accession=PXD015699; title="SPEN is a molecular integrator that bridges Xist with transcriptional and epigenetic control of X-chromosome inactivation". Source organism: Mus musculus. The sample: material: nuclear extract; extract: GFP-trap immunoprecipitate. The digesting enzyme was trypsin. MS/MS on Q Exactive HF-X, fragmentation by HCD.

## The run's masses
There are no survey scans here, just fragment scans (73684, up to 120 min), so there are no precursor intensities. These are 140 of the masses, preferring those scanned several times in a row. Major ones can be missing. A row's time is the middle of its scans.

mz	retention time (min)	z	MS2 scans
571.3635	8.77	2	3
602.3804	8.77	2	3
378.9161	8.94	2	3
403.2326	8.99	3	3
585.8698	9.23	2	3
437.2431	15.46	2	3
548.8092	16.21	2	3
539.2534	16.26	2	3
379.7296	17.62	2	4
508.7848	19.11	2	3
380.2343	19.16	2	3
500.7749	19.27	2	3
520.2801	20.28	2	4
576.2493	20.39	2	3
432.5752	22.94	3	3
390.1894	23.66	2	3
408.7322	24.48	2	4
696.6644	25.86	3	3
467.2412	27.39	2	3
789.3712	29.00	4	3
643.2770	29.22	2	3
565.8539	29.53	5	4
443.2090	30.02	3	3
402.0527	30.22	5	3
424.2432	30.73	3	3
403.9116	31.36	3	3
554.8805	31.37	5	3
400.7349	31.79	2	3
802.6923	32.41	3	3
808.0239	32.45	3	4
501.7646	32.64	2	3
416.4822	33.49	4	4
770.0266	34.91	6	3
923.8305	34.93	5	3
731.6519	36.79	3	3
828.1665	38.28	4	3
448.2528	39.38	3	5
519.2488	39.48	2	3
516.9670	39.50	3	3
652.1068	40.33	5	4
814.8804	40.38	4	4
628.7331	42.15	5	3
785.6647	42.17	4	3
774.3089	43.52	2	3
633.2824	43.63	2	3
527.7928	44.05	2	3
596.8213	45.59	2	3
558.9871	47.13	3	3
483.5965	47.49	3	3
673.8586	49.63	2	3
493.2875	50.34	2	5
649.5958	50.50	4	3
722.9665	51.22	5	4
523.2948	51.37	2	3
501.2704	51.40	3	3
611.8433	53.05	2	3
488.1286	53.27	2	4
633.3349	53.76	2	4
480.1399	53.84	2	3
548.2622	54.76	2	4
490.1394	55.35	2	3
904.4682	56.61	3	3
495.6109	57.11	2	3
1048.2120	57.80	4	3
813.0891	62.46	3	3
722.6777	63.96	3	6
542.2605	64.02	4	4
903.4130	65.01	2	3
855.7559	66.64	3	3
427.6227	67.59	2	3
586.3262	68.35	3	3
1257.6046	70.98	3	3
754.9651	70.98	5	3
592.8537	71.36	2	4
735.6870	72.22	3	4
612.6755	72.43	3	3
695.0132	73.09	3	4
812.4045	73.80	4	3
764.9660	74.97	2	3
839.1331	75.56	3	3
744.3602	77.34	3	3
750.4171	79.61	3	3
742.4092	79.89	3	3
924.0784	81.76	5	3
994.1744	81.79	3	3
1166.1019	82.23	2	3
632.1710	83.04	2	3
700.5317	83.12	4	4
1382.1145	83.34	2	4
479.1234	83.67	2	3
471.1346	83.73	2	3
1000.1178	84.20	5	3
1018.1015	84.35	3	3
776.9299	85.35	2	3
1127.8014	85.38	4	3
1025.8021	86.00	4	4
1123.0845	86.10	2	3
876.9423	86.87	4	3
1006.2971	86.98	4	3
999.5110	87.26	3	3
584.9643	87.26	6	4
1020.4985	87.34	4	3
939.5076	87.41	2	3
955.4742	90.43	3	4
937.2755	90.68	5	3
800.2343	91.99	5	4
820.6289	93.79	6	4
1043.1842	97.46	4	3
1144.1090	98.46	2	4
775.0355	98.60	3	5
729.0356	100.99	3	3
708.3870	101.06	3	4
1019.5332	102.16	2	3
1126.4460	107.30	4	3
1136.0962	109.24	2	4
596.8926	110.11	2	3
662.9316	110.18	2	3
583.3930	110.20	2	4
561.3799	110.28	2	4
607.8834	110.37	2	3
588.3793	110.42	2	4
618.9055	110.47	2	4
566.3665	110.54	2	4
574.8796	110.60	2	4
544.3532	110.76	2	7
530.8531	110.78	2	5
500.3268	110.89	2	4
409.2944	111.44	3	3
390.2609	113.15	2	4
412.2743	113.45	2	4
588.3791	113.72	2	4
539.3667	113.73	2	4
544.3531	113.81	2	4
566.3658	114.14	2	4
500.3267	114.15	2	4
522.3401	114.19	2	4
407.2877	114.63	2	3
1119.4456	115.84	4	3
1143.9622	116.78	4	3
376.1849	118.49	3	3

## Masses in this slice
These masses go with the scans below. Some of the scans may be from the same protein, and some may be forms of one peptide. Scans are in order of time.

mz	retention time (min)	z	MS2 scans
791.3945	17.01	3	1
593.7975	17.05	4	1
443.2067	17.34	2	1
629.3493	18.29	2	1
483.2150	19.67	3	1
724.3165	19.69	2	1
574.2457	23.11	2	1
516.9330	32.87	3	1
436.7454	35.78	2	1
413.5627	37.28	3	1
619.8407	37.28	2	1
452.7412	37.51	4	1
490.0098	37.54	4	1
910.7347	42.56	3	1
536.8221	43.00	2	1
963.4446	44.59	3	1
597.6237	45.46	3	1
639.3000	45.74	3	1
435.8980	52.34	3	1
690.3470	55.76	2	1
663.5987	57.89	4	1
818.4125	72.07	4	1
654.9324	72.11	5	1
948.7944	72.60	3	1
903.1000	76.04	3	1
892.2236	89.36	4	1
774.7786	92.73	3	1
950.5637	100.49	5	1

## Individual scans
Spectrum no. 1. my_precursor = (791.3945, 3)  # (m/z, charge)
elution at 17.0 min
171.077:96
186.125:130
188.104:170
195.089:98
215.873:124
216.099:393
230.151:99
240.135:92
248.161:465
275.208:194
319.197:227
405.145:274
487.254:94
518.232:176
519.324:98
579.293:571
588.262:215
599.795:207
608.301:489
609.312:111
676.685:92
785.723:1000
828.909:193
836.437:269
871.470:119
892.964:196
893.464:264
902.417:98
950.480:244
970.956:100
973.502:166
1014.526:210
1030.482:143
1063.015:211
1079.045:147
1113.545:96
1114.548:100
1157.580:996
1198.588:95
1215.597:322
Sequence: NTEKDKGEQGKPSHSETSLATK
Assignment confidence: 0.99
Explained peaks:
y2 +TK: 248.161
y3 +A: 319.197
y5 +SL: 519.324
y8 +SET: 836.437
y9 +H: 973.502
y9 2+: 487.254
y11 +PS: 1157.580
y11 2+: 579.293
y16 2+: 828.909
y17 2+ +K: 892.964
y18 2+ +D: 950.480
y19 2+ +K: 1014.526
y19 3+: 676.685
y20 2+ +E: 1079.045
b2 +NT: 216.099
b5 +EKD: 588.262
b8 +KGE: 902.417
b9 +Q: 1030.482
b11 +GK: 1215.597
b11 2+: 608.301
b18 2+: 970.956
b20 2+ +LA: 1063.015
b21 2+ +T: 1113.545
y2-H2O: 230.151
b11-NH3: 1198.588
b11-NH3 2+: 599.795
a2: 188.104
precursor-NH3 3+: 785.723
int KG: 186.125
y17 2+ 13C: 893.464

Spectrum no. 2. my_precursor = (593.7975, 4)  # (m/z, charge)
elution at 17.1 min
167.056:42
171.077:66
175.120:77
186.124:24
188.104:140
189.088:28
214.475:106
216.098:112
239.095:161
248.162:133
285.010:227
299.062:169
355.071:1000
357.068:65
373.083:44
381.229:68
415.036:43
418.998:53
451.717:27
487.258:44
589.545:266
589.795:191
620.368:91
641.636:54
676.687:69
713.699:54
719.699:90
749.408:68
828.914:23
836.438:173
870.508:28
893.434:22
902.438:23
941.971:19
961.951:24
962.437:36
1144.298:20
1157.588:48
The same neutral mass as scan 1, at another charge and at about the same time. The peaks in common include that scan's b2, b8, y2, y8, y9 2+, y11, y16 2+ and y19 3+.
Sequence: NTEKDKGEQGKPSHSETSLATK
Assignment confidence: 0.90
Explained peaks:
y2 +TK: 248.162
y6: 620.368
y7 +E: 749.408
y8 +S: 836.438
y9 2+ +H: 487.258
y11 +PS: 1157.588
y16 2+: 828.914
y19 3+ +KDK: 676.687
y20 3+ +E: 719.699
b2 +NT: 216.098
b8: 902.438
b8 2+: 451.717
y18-NH3 2+: 941.971
b18-H2O 2+: 961.951
b18-NH3 2+: 962.437
a2: 188.104
precursor-NH3 4+: 589.545
precursor-NH3 4+ 13C: 589.795

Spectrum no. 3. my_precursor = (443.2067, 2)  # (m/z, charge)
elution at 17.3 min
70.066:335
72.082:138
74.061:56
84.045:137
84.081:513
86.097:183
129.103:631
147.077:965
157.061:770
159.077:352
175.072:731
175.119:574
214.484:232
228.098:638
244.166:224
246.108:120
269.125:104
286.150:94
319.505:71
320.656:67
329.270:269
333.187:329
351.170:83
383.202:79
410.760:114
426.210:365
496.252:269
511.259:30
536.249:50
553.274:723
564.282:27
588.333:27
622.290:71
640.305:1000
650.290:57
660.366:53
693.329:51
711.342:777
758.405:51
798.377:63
Sequence: SSASGYGTR
Assignment confidence: 0.99
Explained peaks:
y1 +R: 175.119
y3 +GT: 333.187
y4 +Y: 496.252
y5 +G: 553.274
y6 +S: 640.305
y6 2+: 320.656
y7 +A: 711.342
y8 +S: 798.377
b2 +SS: 175.072
b3 +A: 246.108
y5-NH3: 536.249
y6-H2O: 622.290
y7-H2O: 693.329
b2-H2O: 157.061
b3-H2O: 228.098
a2: 147.077
int SA: 159.077
immonium T: 74.061

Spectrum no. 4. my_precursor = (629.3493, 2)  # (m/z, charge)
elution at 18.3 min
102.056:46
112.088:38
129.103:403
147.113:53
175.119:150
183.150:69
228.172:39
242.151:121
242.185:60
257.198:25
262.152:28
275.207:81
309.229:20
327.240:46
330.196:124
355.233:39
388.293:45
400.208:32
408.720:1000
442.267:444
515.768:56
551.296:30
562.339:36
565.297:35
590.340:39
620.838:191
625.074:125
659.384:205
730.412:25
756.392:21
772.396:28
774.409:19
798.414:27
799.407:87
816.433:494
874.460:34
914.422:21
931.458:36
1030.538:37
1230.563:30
Sequence: KVVDPETGRTR
Assignment confidence: 0.99
Explained peaks:
y1 +R: 175.119
y5: 590.340
y7 +PE: 816.433
y7 2+: 408.720
y8 +D: 931.458
y9 +V: 1030.538
y9 2+: 515.768
y10 2+ +V: 565.297
b2 +KV: 228.172
b3 +V: 327.240
b4 +D: 442.267
y7-NH3: 799.407
y7-NH3 2+: 400.208
b3-H2O: 309.229
precursor-NH3 2+: 620.838
immonium E: 102.056
immonium R-NH3: 112.088

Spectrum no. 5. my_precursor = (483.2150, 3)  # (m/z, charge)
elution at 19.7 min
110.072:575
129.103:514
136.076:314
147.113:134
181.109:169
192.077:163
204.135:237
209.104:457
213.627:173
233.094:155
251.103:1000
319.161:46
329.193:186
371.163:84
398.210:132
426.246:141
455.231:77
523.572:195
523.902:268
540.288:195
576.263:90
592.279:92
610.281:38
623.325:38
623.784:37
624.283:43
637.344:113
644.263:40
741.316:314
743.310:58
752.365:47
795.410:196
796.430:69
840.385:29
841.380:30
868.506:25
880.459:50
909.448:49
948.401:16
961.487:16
Sequence: DYEMNPNHKDGK
Assignment confidence: 0.90
Explained peaks:
y1 +K: 147.113
y2 +G: 204.135
y3 +D: 319.161
y7: 795.410
y7 2+: 398.210
y8 +N: 909.448
y8 2+: 455.231
y1-H2O: 129.103
y10-H2O 2+: 576.263
a2: 251.103
int PNHKD: 592.279
immonium H: 110.072
immonium Y: 136.076

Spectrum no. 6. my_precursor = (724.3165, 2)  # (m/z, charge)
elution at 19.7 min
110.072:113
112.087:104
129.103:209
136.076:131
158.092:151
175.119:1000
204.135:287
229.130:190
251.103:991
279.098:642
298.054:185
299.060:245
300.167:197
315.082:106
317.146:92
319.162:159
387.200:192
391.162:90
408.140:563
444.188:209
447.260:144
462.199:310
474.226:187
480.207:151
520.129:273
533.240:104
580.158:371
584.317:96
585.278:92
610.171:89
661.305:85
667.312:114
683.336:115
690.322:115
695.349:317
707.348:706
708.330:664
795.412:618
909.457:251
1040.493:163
Same neutral mass as scan 5, at another charge and at about the same time. Recurring here: scan 5's y2, y3, y7 and y8.
Sequence: DYEMNPNHKDGK
Assignment confidence: 0.99
Explained peaks:
y2 +GK: 204.135
y3 +D: 319.162
y4 +K: 447.260
y5 +H: 584.317
y7 +PN: 795.412
y8 +N: 909.457
y9 +M: 1040.493
y10 2+ +E: 585.278
b2 +DY: 279.098
b3 +E: 408.140
y1-H2O: 129.103
a2: 251.103
immonium H: 110.072
immonium Y: 136.076

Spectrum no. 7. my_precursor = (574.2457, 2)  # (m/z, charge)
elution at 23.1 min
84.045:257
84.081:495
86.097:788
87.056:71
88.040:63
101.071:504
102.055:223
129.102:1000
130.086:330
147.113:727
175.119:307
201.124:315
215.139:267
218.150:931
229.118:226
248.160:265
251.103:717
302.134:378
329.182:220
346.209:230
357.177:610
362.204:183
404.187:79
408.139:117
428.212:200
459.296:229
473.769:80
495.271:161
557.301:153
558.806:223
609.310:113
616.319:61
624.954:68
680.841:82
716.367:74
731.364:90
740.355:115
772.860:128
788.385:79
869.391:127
Relative to scan 6, the neutral mass is about 300.14 Da lighter. Recurring here: that scan's b3. Moved by the same mass: that scan's y4 to 147.113 (y1 here), y7 to 495.271 (y4 here), y8 to 609.310 (y5 here), y9 to 740.355 (y6 here).
Sequence: DYEMNPNHK
Assignment confidence: 0.99
Explained peaks:
y1 +K: 147.113
y4 +PNH: 495.271
y5 +N: 609.310
y6 +M: 740.355
y7 +E: 869.391
b3 +DYE: 408.139
y1-H2O: 129.102
y1-NH3: 130.086
a1: 88.040
a2: 251.103
immonium E-H2O: 84.045
immonium K-NH3: 84.081
immonium N: 87.056
immonium E: 102.055

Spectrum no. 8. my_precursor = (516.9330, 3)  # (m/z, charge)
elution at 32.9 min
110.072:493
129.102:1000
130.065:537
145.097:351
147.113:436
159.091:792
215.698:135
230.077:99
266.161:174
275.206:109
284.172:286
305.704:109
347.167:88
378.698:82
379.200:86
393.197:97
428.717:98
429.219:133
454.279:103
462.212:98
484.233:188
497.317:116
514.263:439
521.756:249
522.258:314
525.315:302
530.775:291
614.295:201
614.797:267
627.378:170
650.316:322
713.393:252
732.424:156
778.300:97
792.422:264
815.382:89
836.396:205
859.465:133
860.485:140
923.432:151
Sequence: RPLSATSWEDMKK
Assignment confidence: 0.99
Explained peaks:
y1 +K: 147.113
y2 +K: 275.206
y5 +EDM: 650.316
y6 +W: 836.396
y7 +S: 923.432
y7 2+: 462.212
b4: 454.279
b5 +A: 525.315
b7 +TS: 713.393
y1-H2O: 129.102
a5: 497.317
immonium W: 159.091

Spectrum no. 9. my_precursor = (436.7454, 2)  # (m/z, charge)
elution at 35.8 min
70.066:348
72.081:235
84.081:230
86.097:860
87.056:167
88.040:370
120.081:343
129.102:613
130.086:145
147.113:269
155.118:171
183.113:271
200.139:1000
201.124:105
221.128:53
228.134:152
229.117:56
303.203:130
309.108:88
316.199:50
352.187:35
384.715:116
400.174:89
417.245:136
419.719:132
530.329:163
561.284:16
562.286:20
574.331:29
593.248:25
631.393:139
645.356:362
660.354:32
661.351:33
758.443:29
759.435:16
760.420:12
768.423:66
Sequence: NLDINGVK
Assignment confidence: 0.99
Explained peaks:
y1 +K: 147.113
y3 +GV: 303.203
y4 +N: 417.245
y5 +I: 530.329
y6 +D: 645.356
y7 +L: 758.443
b2 +NL: 228.134
y1-H2O: 129.102
y1-NH3: 130.086
a1: 87.056
a2: 200.139
int LD-CO: 201.124
int LD: 229.117
immonium V: 72.081
immonium K-NH3: 84.081
immonium L/I: 86.097
immonium D: 88.040

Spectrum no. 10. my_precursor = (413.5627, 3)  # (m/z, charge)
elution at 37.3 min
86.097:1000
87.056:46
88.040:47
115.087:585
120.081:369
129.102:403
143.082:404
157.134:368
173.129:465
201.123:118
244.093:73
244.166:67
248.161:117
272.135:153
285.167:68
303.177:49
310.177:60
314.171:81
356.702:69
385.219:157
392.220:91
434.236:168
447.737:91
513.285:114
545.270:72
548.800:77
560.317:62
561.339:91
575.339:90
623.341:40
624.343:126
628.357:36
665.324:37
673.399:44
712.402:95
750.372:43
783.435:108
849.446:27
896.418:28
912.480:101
Sequence: AAALEAHLDVTK
Assignment confidence: 0.99
Explained peaks:
y2 +TK: 248.161
y5 +LDV: 575.339
y6 +H: 712.402
y6 2+: 356.702
y7 +A: 783.435
y7 2+: 392.220
y8 +E: 912.480
y9 2+ +L: 513.285
y10 2+ +A: 548.800
b2 +AA: 143.082
y1-H2O: 129.102
y8-H2O 2+: 447.737
a2: 115.087
int VT-CO: 173.129
int VT: 201.123
int ALE: 314.171
immonium L/I: 86.097
immonium D: 88.040

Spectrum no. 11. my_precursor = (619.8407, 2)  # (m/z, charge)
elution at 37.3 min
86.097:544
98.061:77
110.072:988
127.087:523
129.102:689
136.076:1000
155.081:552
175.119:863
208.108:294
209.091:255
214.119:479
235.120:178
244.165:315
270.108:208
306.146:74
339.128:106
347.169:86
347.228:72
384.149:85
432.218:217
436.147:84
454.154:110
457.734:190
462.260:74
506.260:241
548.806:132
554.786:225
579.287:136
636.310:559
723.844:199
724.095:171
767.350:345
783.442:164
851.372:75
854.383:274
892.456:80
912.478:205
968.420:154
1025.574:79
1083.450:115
Same neutral mass as scan 10, in a different charge state and at about the same time. Shared peaks include scan 10's y7, y8 and y10 2+.
Sequence: AAALEAHLDVTK
Assignment confidence: 0.99
Explained peaks:
y3 +VTK: 347.228
y4 +D: 462.260
y7 +AHL: 783.442
y8 +E: 912.478
y9 +L: 1025.574
y10 2+ +A: 548.806
b3 +AAA: 214.119
b9: 892.456
y1-H2O: 129.102
immonium L/I: 86.097
immonium H: 110.072
Probable co-eluting peptide: GPDNSMGFGAER/2 at m/z 619.27, with b2 155.081, y1 175.119, b3 270.108, y4 432.218, y5 579.287, y6 636.310, y7 767.350, y8 854.383, y10 1083.450

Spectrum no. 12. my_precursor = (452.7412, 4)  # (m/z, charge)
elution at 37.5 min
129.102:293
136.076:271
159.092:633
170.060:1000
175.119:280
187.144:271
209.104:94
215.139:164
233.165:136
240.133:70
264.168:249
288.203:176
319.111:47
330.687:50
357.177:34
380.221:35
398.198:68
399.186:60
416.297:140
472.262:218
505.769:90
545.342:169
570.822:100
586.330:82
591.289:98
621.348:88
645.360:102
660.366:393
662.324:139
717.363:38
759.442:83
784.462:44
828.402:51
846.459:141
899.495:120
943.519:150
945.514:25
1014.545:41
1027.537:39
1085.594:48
Sequence: WQATVHAAPSVDEKIR
Assignment confidence: 0.99
Explained peaks:
y1 +R: 175.119
y2 +I: 288.203
y3 +K: 416.297
y4 +E: 545.342
y5 +D: 660.366
y5 2+: 330.687
y6 +V: 759.442
y6 2+: 380.221
y7 +S: 846.459
y8 +P: 943.519
y8 2+: 472.262
y10 +AA: 1085.594
y4-H2O 2+: 264.168
int HA: 209.104
int AAP: 240.133
int PSVD: 399.186
immonium W: 159.092

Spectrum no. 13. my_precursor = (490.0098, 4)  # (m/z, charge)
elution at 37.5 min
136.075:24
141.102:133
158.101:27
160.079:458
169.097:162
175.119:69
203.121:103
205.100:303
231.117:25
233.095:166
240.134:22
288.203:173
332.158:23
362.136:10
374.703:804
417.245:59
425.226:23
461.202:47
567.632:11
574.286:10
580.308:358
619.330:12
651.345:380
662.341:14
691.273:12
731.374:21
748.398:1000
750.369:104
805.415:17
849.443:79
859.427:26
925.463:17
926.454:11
Sequence: unidentified

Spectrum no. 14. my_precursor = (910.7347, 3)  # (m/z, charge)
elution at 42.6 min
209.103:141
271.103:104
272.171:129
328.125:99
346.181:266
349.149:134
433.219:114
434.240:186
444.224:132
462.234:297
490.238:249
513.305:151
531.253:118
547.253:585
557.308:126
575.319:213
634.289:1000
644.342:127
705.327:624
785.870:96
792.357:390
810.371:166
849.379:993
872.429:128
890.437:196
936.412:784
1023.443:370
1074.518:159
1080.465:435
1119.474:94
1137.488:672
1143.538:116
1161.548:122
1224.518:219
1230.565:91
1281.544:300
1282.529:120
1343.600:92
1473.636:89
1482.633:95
Sequence: IGSGFLSGGGGPSSSGGSGSGGSSGSASGGSGGGR
Assignment confidence: 0.99
Explained peaks:
y4: 346.181
y5 +S: 433.219
y6 +G: 490.238
y7 +G: 547.253
y8 +S: 634.289
y9 +A: 705.327
y10 +S: 792.357
y11 +G: 849.379
y12 +S: 936.412
y13 +S: 1023.443
y14 +G: 1080.465
y15 +G: 1137.488
y16 +S: 1224.518
y17 +G: 1281.544
b5: 462.234
b6 +L: 575.319
b11: 890.437
b13 +PS: 1074.518
b14 +S: 1161.548
y15-H2O: 1119.474
b5-H2O: 444.224
b6-H2O: 557.308
b7-H2O: 644.342
b11-H2O: 872.429
b14-H2O: 1143.538
b15-H2O: 1230.565
a5: 434.240
int GSGF: 349.149

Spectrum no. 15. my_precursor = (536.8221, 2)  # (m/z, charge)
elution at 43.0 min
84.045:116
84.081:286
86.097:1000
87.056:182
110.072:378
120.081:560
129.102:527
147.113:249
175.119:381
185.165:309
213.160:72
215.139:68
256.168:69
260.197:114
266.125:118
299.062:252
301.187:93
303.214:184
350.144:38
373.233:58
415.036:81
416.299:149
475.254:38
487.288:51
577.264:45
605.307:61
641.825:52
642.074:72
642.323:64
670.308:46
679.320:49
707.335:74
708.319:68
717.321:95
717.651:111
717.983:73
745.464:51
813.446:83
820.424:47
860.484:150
Sequence: VIDLRSELK
Assignment confidence: 0.98
Explained peaks:
y1 +K: 147.113
y2 +L: 260.197
y6: 745.464
y6 2+: 373.233
y7 +D: 860.484
y8 2+ +I: 487.288
b2 +VI: 213.160
b7: 813.446
y1-H2O: 129.102
a2: 185.165
immonium E-H2O: 84.045
immonium K-NH3: 84.081
immonium L/I: 86.097

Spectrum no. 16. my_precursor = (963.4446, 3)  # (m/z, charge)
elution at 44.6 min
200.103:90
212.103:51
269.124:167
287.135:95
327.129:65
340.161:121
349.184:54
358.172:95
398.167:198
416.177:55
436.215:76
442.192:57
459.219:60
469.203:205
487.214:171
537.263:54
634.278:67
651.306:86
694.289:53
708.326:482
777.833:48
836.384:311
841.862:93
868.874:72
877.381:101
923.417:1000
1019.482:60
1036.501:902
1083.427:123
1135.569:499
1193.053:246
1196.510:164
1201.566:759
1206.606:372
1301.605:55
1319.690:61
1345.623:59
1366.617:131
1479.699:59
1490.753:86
Sequence: GAASAEPGSSNHNSMGNLAVLSQGNTSSSR
Assignment confidence: 0.99
Explained peaks:
y3 +SSR: 349.184
y4 +S: 436.215
y5 +T: 537.263
y6 +N: 651.306
y7 +G: 708.326
y8 +Q: 836.384
y9 +S: 923.417
y10 +L: 1036.501
y11 +V: 1135.569
y12 +A: 1206.606
y13 +L: 1319.690
y15 +GN: 1490.753
y24 2+: 1201.566
y26 2+ +AE: 1301.605
b3 +GAA: 200.103
b4 +S: 287.135
b5 +A: 358.172
b6 +E: 487.214
b18 2+: 841.862
b19 2+ +A: 877.381
y10-NH3: 1019.482
y24-NH3 2+: 1193.053
b4-H2O: 269.124
b5-H2O: 340.161
b6-H2O: 469.203
b19-NH3 2+: 868.874
a6: 459.219

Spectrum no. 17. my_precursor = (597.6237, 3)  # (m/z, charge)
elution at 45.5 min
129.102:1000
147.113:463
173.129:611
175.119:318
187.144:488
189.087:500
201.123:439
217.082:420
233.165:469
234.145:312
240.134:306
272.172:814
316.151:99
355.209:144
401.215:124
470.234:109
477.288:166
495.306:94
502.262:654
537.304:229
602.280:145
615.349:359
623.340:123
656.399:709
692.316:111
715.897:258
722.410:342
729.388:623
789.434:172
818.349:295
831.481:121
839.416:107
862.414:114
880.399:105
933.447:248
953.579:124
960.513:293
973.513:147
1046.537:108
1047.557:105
Sequence: SETQKEDPFNLTEPR
Assignment confidence: 0.99
Explained peaks:
y1 +R: 175.119
y2 +P: 272.172
y3 +E: 401.215
y4 +T: 502.262
y5 +L: 615.349
y6 +N: 729.388
y8 +PF: 973.513
b2 +SE: 217.082
b7: 818.349
a2: 189.087

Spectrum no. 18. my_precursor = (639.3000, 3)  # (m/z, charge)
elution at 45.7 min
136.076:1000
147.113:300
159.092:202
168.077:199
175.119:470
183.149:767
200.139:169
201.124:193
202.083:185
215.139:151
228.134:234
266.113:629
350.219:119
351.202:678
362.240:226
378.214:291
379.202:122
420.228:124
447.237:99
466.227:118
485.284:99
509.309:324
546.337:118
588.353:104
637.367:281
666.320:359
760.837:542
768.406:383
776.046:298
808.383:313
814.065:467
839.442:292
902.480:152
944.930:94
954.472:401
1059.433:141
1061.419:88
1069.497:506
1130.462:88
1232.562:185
Sequence: QGPISSNYDDAMQFSKK
Assignment confidence: 0.99
Explained peaks:
y1 +K: 147.113
y3 +SK: 362.240
y4 +F: 509.309
y5 +Q: 637.367
y6 +M: 768.406
y7 +A: 839.442
y7 2+: 420.228
y8 +D: 954.472
y9 +D: 1069.497
y10 +Y: 1232.562
y13 2+ +SSN: 760.837
b2-H2O: 168.077
b3-NH3: 266.113
b4-H2O: 378.214
b4-NH3: 379.202
b5-NH3: 466.227
b7-H2O: 666.320
b10-H2O: 1059.433
int IS: 201.124
int SN: 202.083
immonium Y: 136.076

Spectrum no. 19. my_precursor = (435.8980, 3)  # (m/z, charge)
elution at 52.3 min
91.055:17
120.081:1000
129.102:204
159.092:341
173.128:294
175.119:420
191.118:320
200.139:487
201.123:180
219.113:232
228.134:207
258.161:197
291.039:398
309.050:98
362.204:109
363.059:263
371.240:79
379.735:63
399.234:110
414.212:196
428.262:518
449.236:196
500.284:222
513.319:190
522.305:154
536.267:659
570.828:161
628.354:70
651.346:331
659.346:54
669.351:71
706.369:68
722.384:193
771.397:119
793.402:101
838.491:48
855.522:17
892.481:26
Sequence: NIWVSGLSSNTK
Assignment confidence: 0.99
Explained peaks:
y3 +NTK: 362.204
y4 +S: 449.236
y5 +S: 536.267
y7 +GL: 706.369
y8 +S: 793.402
y9 +V: 892.481
b2 +NI: 228.134
b3 +W: 414.212
y1-H2O: 129.102
a2: 200.139
immonium W: 159.092

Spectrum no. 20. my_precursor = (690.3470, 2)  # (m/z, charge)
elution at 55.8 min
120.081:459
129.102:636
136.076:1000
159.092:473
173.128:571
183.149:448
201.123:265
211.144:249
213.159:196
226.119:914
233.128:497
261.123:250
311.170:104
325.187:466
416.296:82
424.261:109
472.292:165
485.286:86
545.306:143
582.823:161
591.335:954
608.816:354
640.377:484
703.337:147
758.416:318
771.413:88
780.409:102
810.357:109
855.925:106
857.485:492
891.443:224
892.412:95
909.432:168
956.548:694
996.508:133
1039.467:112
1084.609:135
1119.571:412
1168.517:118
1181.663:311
Sequence: YPPIVASMTADSK
Assignment confidence: 0.85
Explained peaks:
y9: 909.432
y11 +PI: 1119.571
y12 2+ +P: 608.816
b2 +YP: 261.123
y1-H2O: 129.102
y9-NH3: 892.412
a2: 233.128
immonium Y: 136.076

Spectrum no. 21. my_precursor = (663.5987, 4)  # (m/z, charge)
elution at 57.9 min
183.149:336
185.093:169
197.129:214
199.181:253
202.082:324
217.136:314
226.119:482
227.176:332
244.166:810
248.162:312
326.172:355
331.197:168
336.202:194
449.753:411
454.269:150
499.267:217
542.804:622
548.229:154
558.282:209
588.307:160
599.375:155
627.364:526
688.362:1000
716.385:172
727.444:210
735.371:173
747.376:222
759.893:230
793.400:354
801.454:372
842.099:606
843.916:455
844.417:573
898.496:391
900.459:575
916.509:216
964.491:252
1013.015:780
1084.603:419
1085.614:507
Sequence: KYVVHPQISALNADRWYQSFTK
Assignment confidence: 0.90
Explained peaks:
y2 +TK: 248.162
y8 2+: 558.282
y14 2+: 843.916
y15 2+ +I: 900.459
y16 2+ +Q: 964.491
y17 2+ +P: 1013.015
b5: 627.364
int VVH: 336.202
int YVVH: 499.267
y14 2+ 13C: 844.417

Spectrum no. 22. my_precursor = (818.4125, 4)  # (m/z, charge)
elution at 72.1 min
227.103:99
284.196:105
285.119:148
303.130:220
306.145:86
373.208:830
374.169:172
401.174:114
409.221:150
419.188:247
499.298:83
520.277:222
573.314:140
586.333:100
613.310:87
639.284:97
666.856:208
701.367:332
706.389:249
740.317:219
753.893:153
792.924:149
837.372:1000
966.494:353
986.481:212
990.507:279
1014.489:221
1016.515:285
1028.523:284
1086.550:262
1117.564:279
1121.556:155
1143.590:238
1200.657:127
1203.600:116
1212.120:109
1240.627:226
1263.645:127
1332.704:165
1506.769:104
Sequence: STNAGFTLGHGFQFVSLSSPLHNHTLFPEK
Assignment confidence: 0.90
Explained peaks:
y3 +PEK: 373.208
y4 +F: 520.277
y11: 1332.704
y11 2+: 666.856
y13 +SS: 1506.769
y13 2+: 753.893
y26 3+: 966.494
b3 +STN: 303.130
b4 +A: 374.169
b10: 986.481
y12-H2O 2+: 701.367
b3-H2O: 285.119
int GFT: 306.145
int TLGH: 409.221

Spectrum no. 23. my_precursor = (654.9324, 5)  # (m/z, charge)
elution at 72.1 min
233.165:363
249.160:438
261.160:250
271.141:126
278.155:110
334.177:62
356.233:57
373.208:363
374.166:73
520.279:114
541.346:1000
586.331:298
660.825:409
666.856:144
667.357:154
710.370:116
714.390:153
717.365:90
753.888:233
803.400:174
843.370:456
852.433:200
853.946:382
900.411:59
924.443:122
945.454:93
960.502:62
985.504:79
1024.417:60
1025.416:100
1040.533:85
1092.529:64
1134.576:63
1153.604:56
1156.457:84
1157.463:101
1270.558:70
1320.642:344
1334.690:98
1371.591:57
The same neutral mass as scan 22, at another charge and at about the same time. Shared peaks include that scan's b4, y3, y4, y11 2+ and y13 2+.
Sequence: STNAGFTLGHGFQFVSLSSPLHNHTLFPEK
Assignment confidence: 0.90
Explained peaks:
y3 +PEK: 373.208
y4 +F: 520.279
y8: 985.504
y11 2+ +PLH: 666.856
y12 2+ +S: 710.370
y13 2+ +S: 753.888
y15 2+ +SL: 853.946
b4: 374.166
b22-H2O 2+: 1134.576
int FVS: 334.177
y11 2+ 13C: 667.357

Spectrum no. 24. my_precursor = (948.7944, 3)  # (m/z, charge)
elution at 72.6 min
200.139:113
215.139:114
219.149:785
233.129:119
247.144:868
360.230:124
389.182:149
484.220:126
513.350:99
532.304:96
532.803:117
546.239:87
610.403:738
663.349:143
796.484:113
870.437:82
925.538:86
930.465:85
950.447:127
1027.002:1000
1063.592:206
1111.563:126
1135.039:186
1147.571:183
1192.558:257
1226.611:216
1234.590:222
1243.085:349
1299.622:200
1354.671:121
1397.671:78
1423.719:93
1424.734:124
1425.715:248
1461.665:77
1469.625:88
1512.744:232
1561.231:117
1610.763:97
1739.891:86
Sequence: VFLTDTDPSENLSAQGEDEWPPLRK
Assignment confidence: 0.75
Explained peaks:
y4: 513.350
y5 +P: 610.403
y6 +W: 796.484
y7 +E: 925.538
y10 +GED: 1226.611
y11 +Q: 1354.671
y12 +A: 1425.715
y13 +S: 1512.744
y15 +NL: 1739.891
y15 2+: 870.437
y18 2+ +PSE: 1027.002
y20 2+ +TD: 1135.039
y21 2+ +D: 1192.558
y22 2+ +T: 1243.085
y23 2+ +L: 1299.622
b2 +VF: 247.144
b3 +L: 360.230
y3-NH3 2+: 200.139
a2: 219.149
int LT: 215.139

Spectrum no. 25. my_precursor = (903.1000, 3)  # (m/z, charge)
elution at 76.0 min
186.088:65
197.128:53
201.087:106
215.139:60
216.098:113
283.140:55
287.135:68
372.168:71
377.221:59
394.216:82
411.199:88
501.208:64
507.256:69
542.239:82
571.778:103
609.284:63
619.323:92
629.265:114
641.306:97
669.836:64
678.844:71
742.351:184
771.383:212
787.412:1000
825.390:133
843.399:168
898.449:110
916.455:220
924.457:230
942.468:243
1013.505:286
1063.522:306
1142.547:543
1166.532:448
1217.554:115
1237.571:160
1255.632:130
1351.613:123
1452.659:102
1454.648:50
Sequence: AYHEQLTVAEITNACFEPANQMVK
Assignment confidence: 0.99
Explained peaks:
y3 +MVK: 377.221
y5 +NQ: 619.323
y7 +PA: 787.412
y8 +E: 916.455
y9 +F: 1063.522
y10 +C: 1166.532
y11 +A: 1237.571
y12 +N: 1351.613
y13 +T: 1452.659
b3 +AYH: 372.168
b4 +E: 501.208
b5 +Q: 629.265
b6 +L: 742.351
b7 +T: 843.399
b8 +V: 942.468
b9 +A: 1013.505
b9 2+: 507.256
b10 +E: 1142.547
b10 2+: 571.778
b11 +I: 1255.632
b12 2+ +T: 678.844
b14 2+ +NA: 771.383
y8-H2O: 898.449
b7-H2O: 825.390
b8-H2O: 924.457
b12-H2O 2+: 669.836
int NA: 186.088
int LT-H2O: 197.128
int AE: 201.087
int LT: 215.139
int TN: 216.098
int PAN: 283.140
int TNA: 287.135
int PANQ: 411.199
int PANQM: 542.239
int PANQMV: 641.306

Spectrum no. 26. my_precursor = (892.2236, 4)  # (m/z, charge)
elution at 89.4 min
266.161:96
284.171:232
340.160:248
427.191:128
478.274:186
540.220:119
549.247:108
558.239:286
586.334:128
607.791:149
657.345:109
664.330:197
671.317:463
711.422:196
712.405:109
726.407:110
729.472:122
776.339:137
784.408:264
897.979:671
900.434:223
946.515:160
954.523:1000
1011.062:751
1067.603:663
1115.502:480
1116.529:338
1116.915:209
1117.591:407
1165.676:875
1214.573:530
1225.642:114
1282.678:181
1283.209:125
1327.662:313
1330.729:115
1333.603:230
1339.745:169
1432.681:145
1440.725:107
Sequence: AFPGGQSMILDSEVLLIDNNTGKPLPFGTLGVHK
Assignment confidence: 0.90
Explained peaks:
y2 +HK: 284.171
y7: 711.422
y9 2+ +PF: 478.274
y11 +PL: 1165.676
y17 2+: 897.979
y18 2+ +I: 954.523
y19 2+ +L: 1011.062
y20 2+ +L: 1067.603
y24 2+: 1282.678
b8: 776.339
b13: 1333.603
b14 +V: 1432.681
y2-H2O: 266.161
y25-NH3 2+: 1330.729
int PGGQ: 340.160
int PGGQS: 427.191

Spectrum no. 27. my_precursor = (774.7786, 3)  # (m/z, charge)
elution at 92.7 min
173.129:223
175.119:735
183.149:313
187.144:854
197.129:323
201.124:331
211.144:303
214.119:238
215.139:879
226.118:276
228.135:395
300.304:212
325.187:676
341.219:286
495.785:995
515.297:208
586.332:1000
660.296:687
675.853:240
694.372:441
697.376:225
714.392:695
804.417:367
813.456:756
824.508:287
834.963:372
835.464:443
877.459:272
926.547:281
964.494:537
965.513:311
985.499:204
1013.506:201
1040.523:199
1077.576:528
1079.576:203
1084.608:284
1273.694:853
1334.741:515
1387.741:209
Sequence: TLVNLLAPLNPVLSTAALDCKR
Assignment confidence: 0.90
Explained peaks:
y1 +R: 175.119
y8: 877.459
y9 +S: 964.494
y10 +L: 1077.576
y12 +PV: 1273.694
y13 +N: 1387.741
y13 2+: 694.372
y16 2+ +APL: 834.963
b2 +TL: 215.139
b2-H2O: 197.129
a2: 187.144
int PLN: 325.187
int NLL: 341.219
y16 2+ 13C: 835.464

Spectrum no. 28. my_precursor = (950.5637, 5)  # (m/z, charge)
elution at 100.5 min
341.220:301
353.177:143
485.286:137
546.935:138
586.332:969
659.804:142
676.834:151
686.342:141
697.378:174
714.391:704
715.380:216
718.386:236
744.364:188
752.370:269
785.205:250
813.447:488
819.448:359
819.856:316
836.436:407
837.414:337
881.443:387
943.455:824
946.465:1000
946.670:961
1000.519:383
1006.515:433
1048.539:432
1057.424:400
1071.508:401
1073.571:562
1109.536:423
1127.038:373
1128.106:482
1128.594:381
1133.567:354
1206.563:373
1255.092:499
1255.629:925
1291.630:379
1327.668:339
Sequence: no confident match

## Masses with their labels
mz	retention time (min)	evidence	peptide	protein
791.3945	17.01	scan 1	NTEKDKGEQGKPSHSETSLATK	Nsrp1
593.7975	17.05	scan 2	NTEKDKGEQGKPSHSETSLATK	Nsrp1
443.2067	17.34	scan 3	SSASGYGTR	Sltm
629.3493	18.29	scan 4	KVVDPETGRTR	Arl6ip4
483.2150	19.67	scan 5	DYEMNPNHKDGK	Sltm
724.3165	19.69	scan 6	DYEMNPNHKDGK	Sltm
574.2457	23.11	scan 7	DYEMNPNHK	Sltm
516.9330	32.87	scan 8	RPLSATSWEDMKK	Zcchc9
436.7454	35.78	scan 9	NLDINGVK	Sltm
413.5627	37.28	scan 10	AAALEAHLDVTK	Nsrp1
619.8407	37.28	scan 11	AAALEAHLDVTK	Nsrp1
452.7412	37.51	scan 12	WQATVHAAPSVDEKIR	Mrps30
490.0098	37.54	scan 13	no label	-
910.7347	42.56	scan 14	IGSGFLSGGGGPSSSGGSGSGGSSGSASGGSGGGR	Znf281
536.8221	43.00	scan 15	VIDLRSELK	Sltm
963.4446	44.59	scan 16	GAASAEPGSSNHNSMGNLAVLSQGNTSSSR	Znf281
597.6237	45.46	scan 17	SETQKEDPFNLTEPR	Znf281
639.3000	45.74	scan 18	QGPISSNYDDAMQFSKK	Znf281
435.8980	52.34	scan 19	NIWVSGLSSNTK	Sltm
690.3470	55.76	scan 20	YPPIVASMTADSK	Mrps30
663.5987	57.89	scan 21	KYVVHPQISALNADRWYQSFTK	Mrps30
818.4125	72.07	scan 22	STNAGFTLGHGFQFVSLSSPLHNHTLFPEK	Znf281
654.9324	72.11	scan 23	STNAGFTLGHGFQFVSLSSPLHNHTLFPEK	Znf281
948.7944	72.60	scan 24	VFLTDTDPSENLSAQGEDEWPPLRK (uncertain)	-
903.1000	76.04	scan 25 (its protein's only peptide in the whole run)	AYHEQLTVAEITNACFEPANQMVK	Tuba1c (rests on one peptide)
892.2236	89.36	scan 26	AFPGGQSMILDSEVLLIDNNTGKPLPFGTLGVHK	Lig3
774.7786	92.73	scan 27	TLVNLLAPLNPVLSTAALDCKR	Mrps30
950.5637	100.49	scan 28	no label	-

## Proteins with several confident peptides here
- Scans 1, 2, 10 and 11: 2 peptides of Nuclear speckle splicing regulatory protein 1 (Nsrp1, Q5NCR9). These scans cover residues 164-175 and 462-483 of its 542 residues.
- Scans 3, 5, 6, 7, 9, 15 and 19: 6 peptides of SAFB-like transcription modulator (Sltm, Q8CH25). These scans cover residues 27-35, 38-45, 296-307, 385-396 and 919-927 of its 1031 residues.
- Scans 12, 20, 21 and 27: 4 peptides of Large ribosomal subunit protein mL65 (Mrps30, Q9D0G0). These scans cover residues 44-56, 66-81, 90-111 and 177-198 of its 442 residues.
- Scans 14, 16, 17, 18, 22 and 23: 5 peptides of Zinc finger protein 281 (Znf281, Q99LI5). These scans cover residues 3-37, 371-400, 521-537, 615-629 and 676-705 of its 893 residues.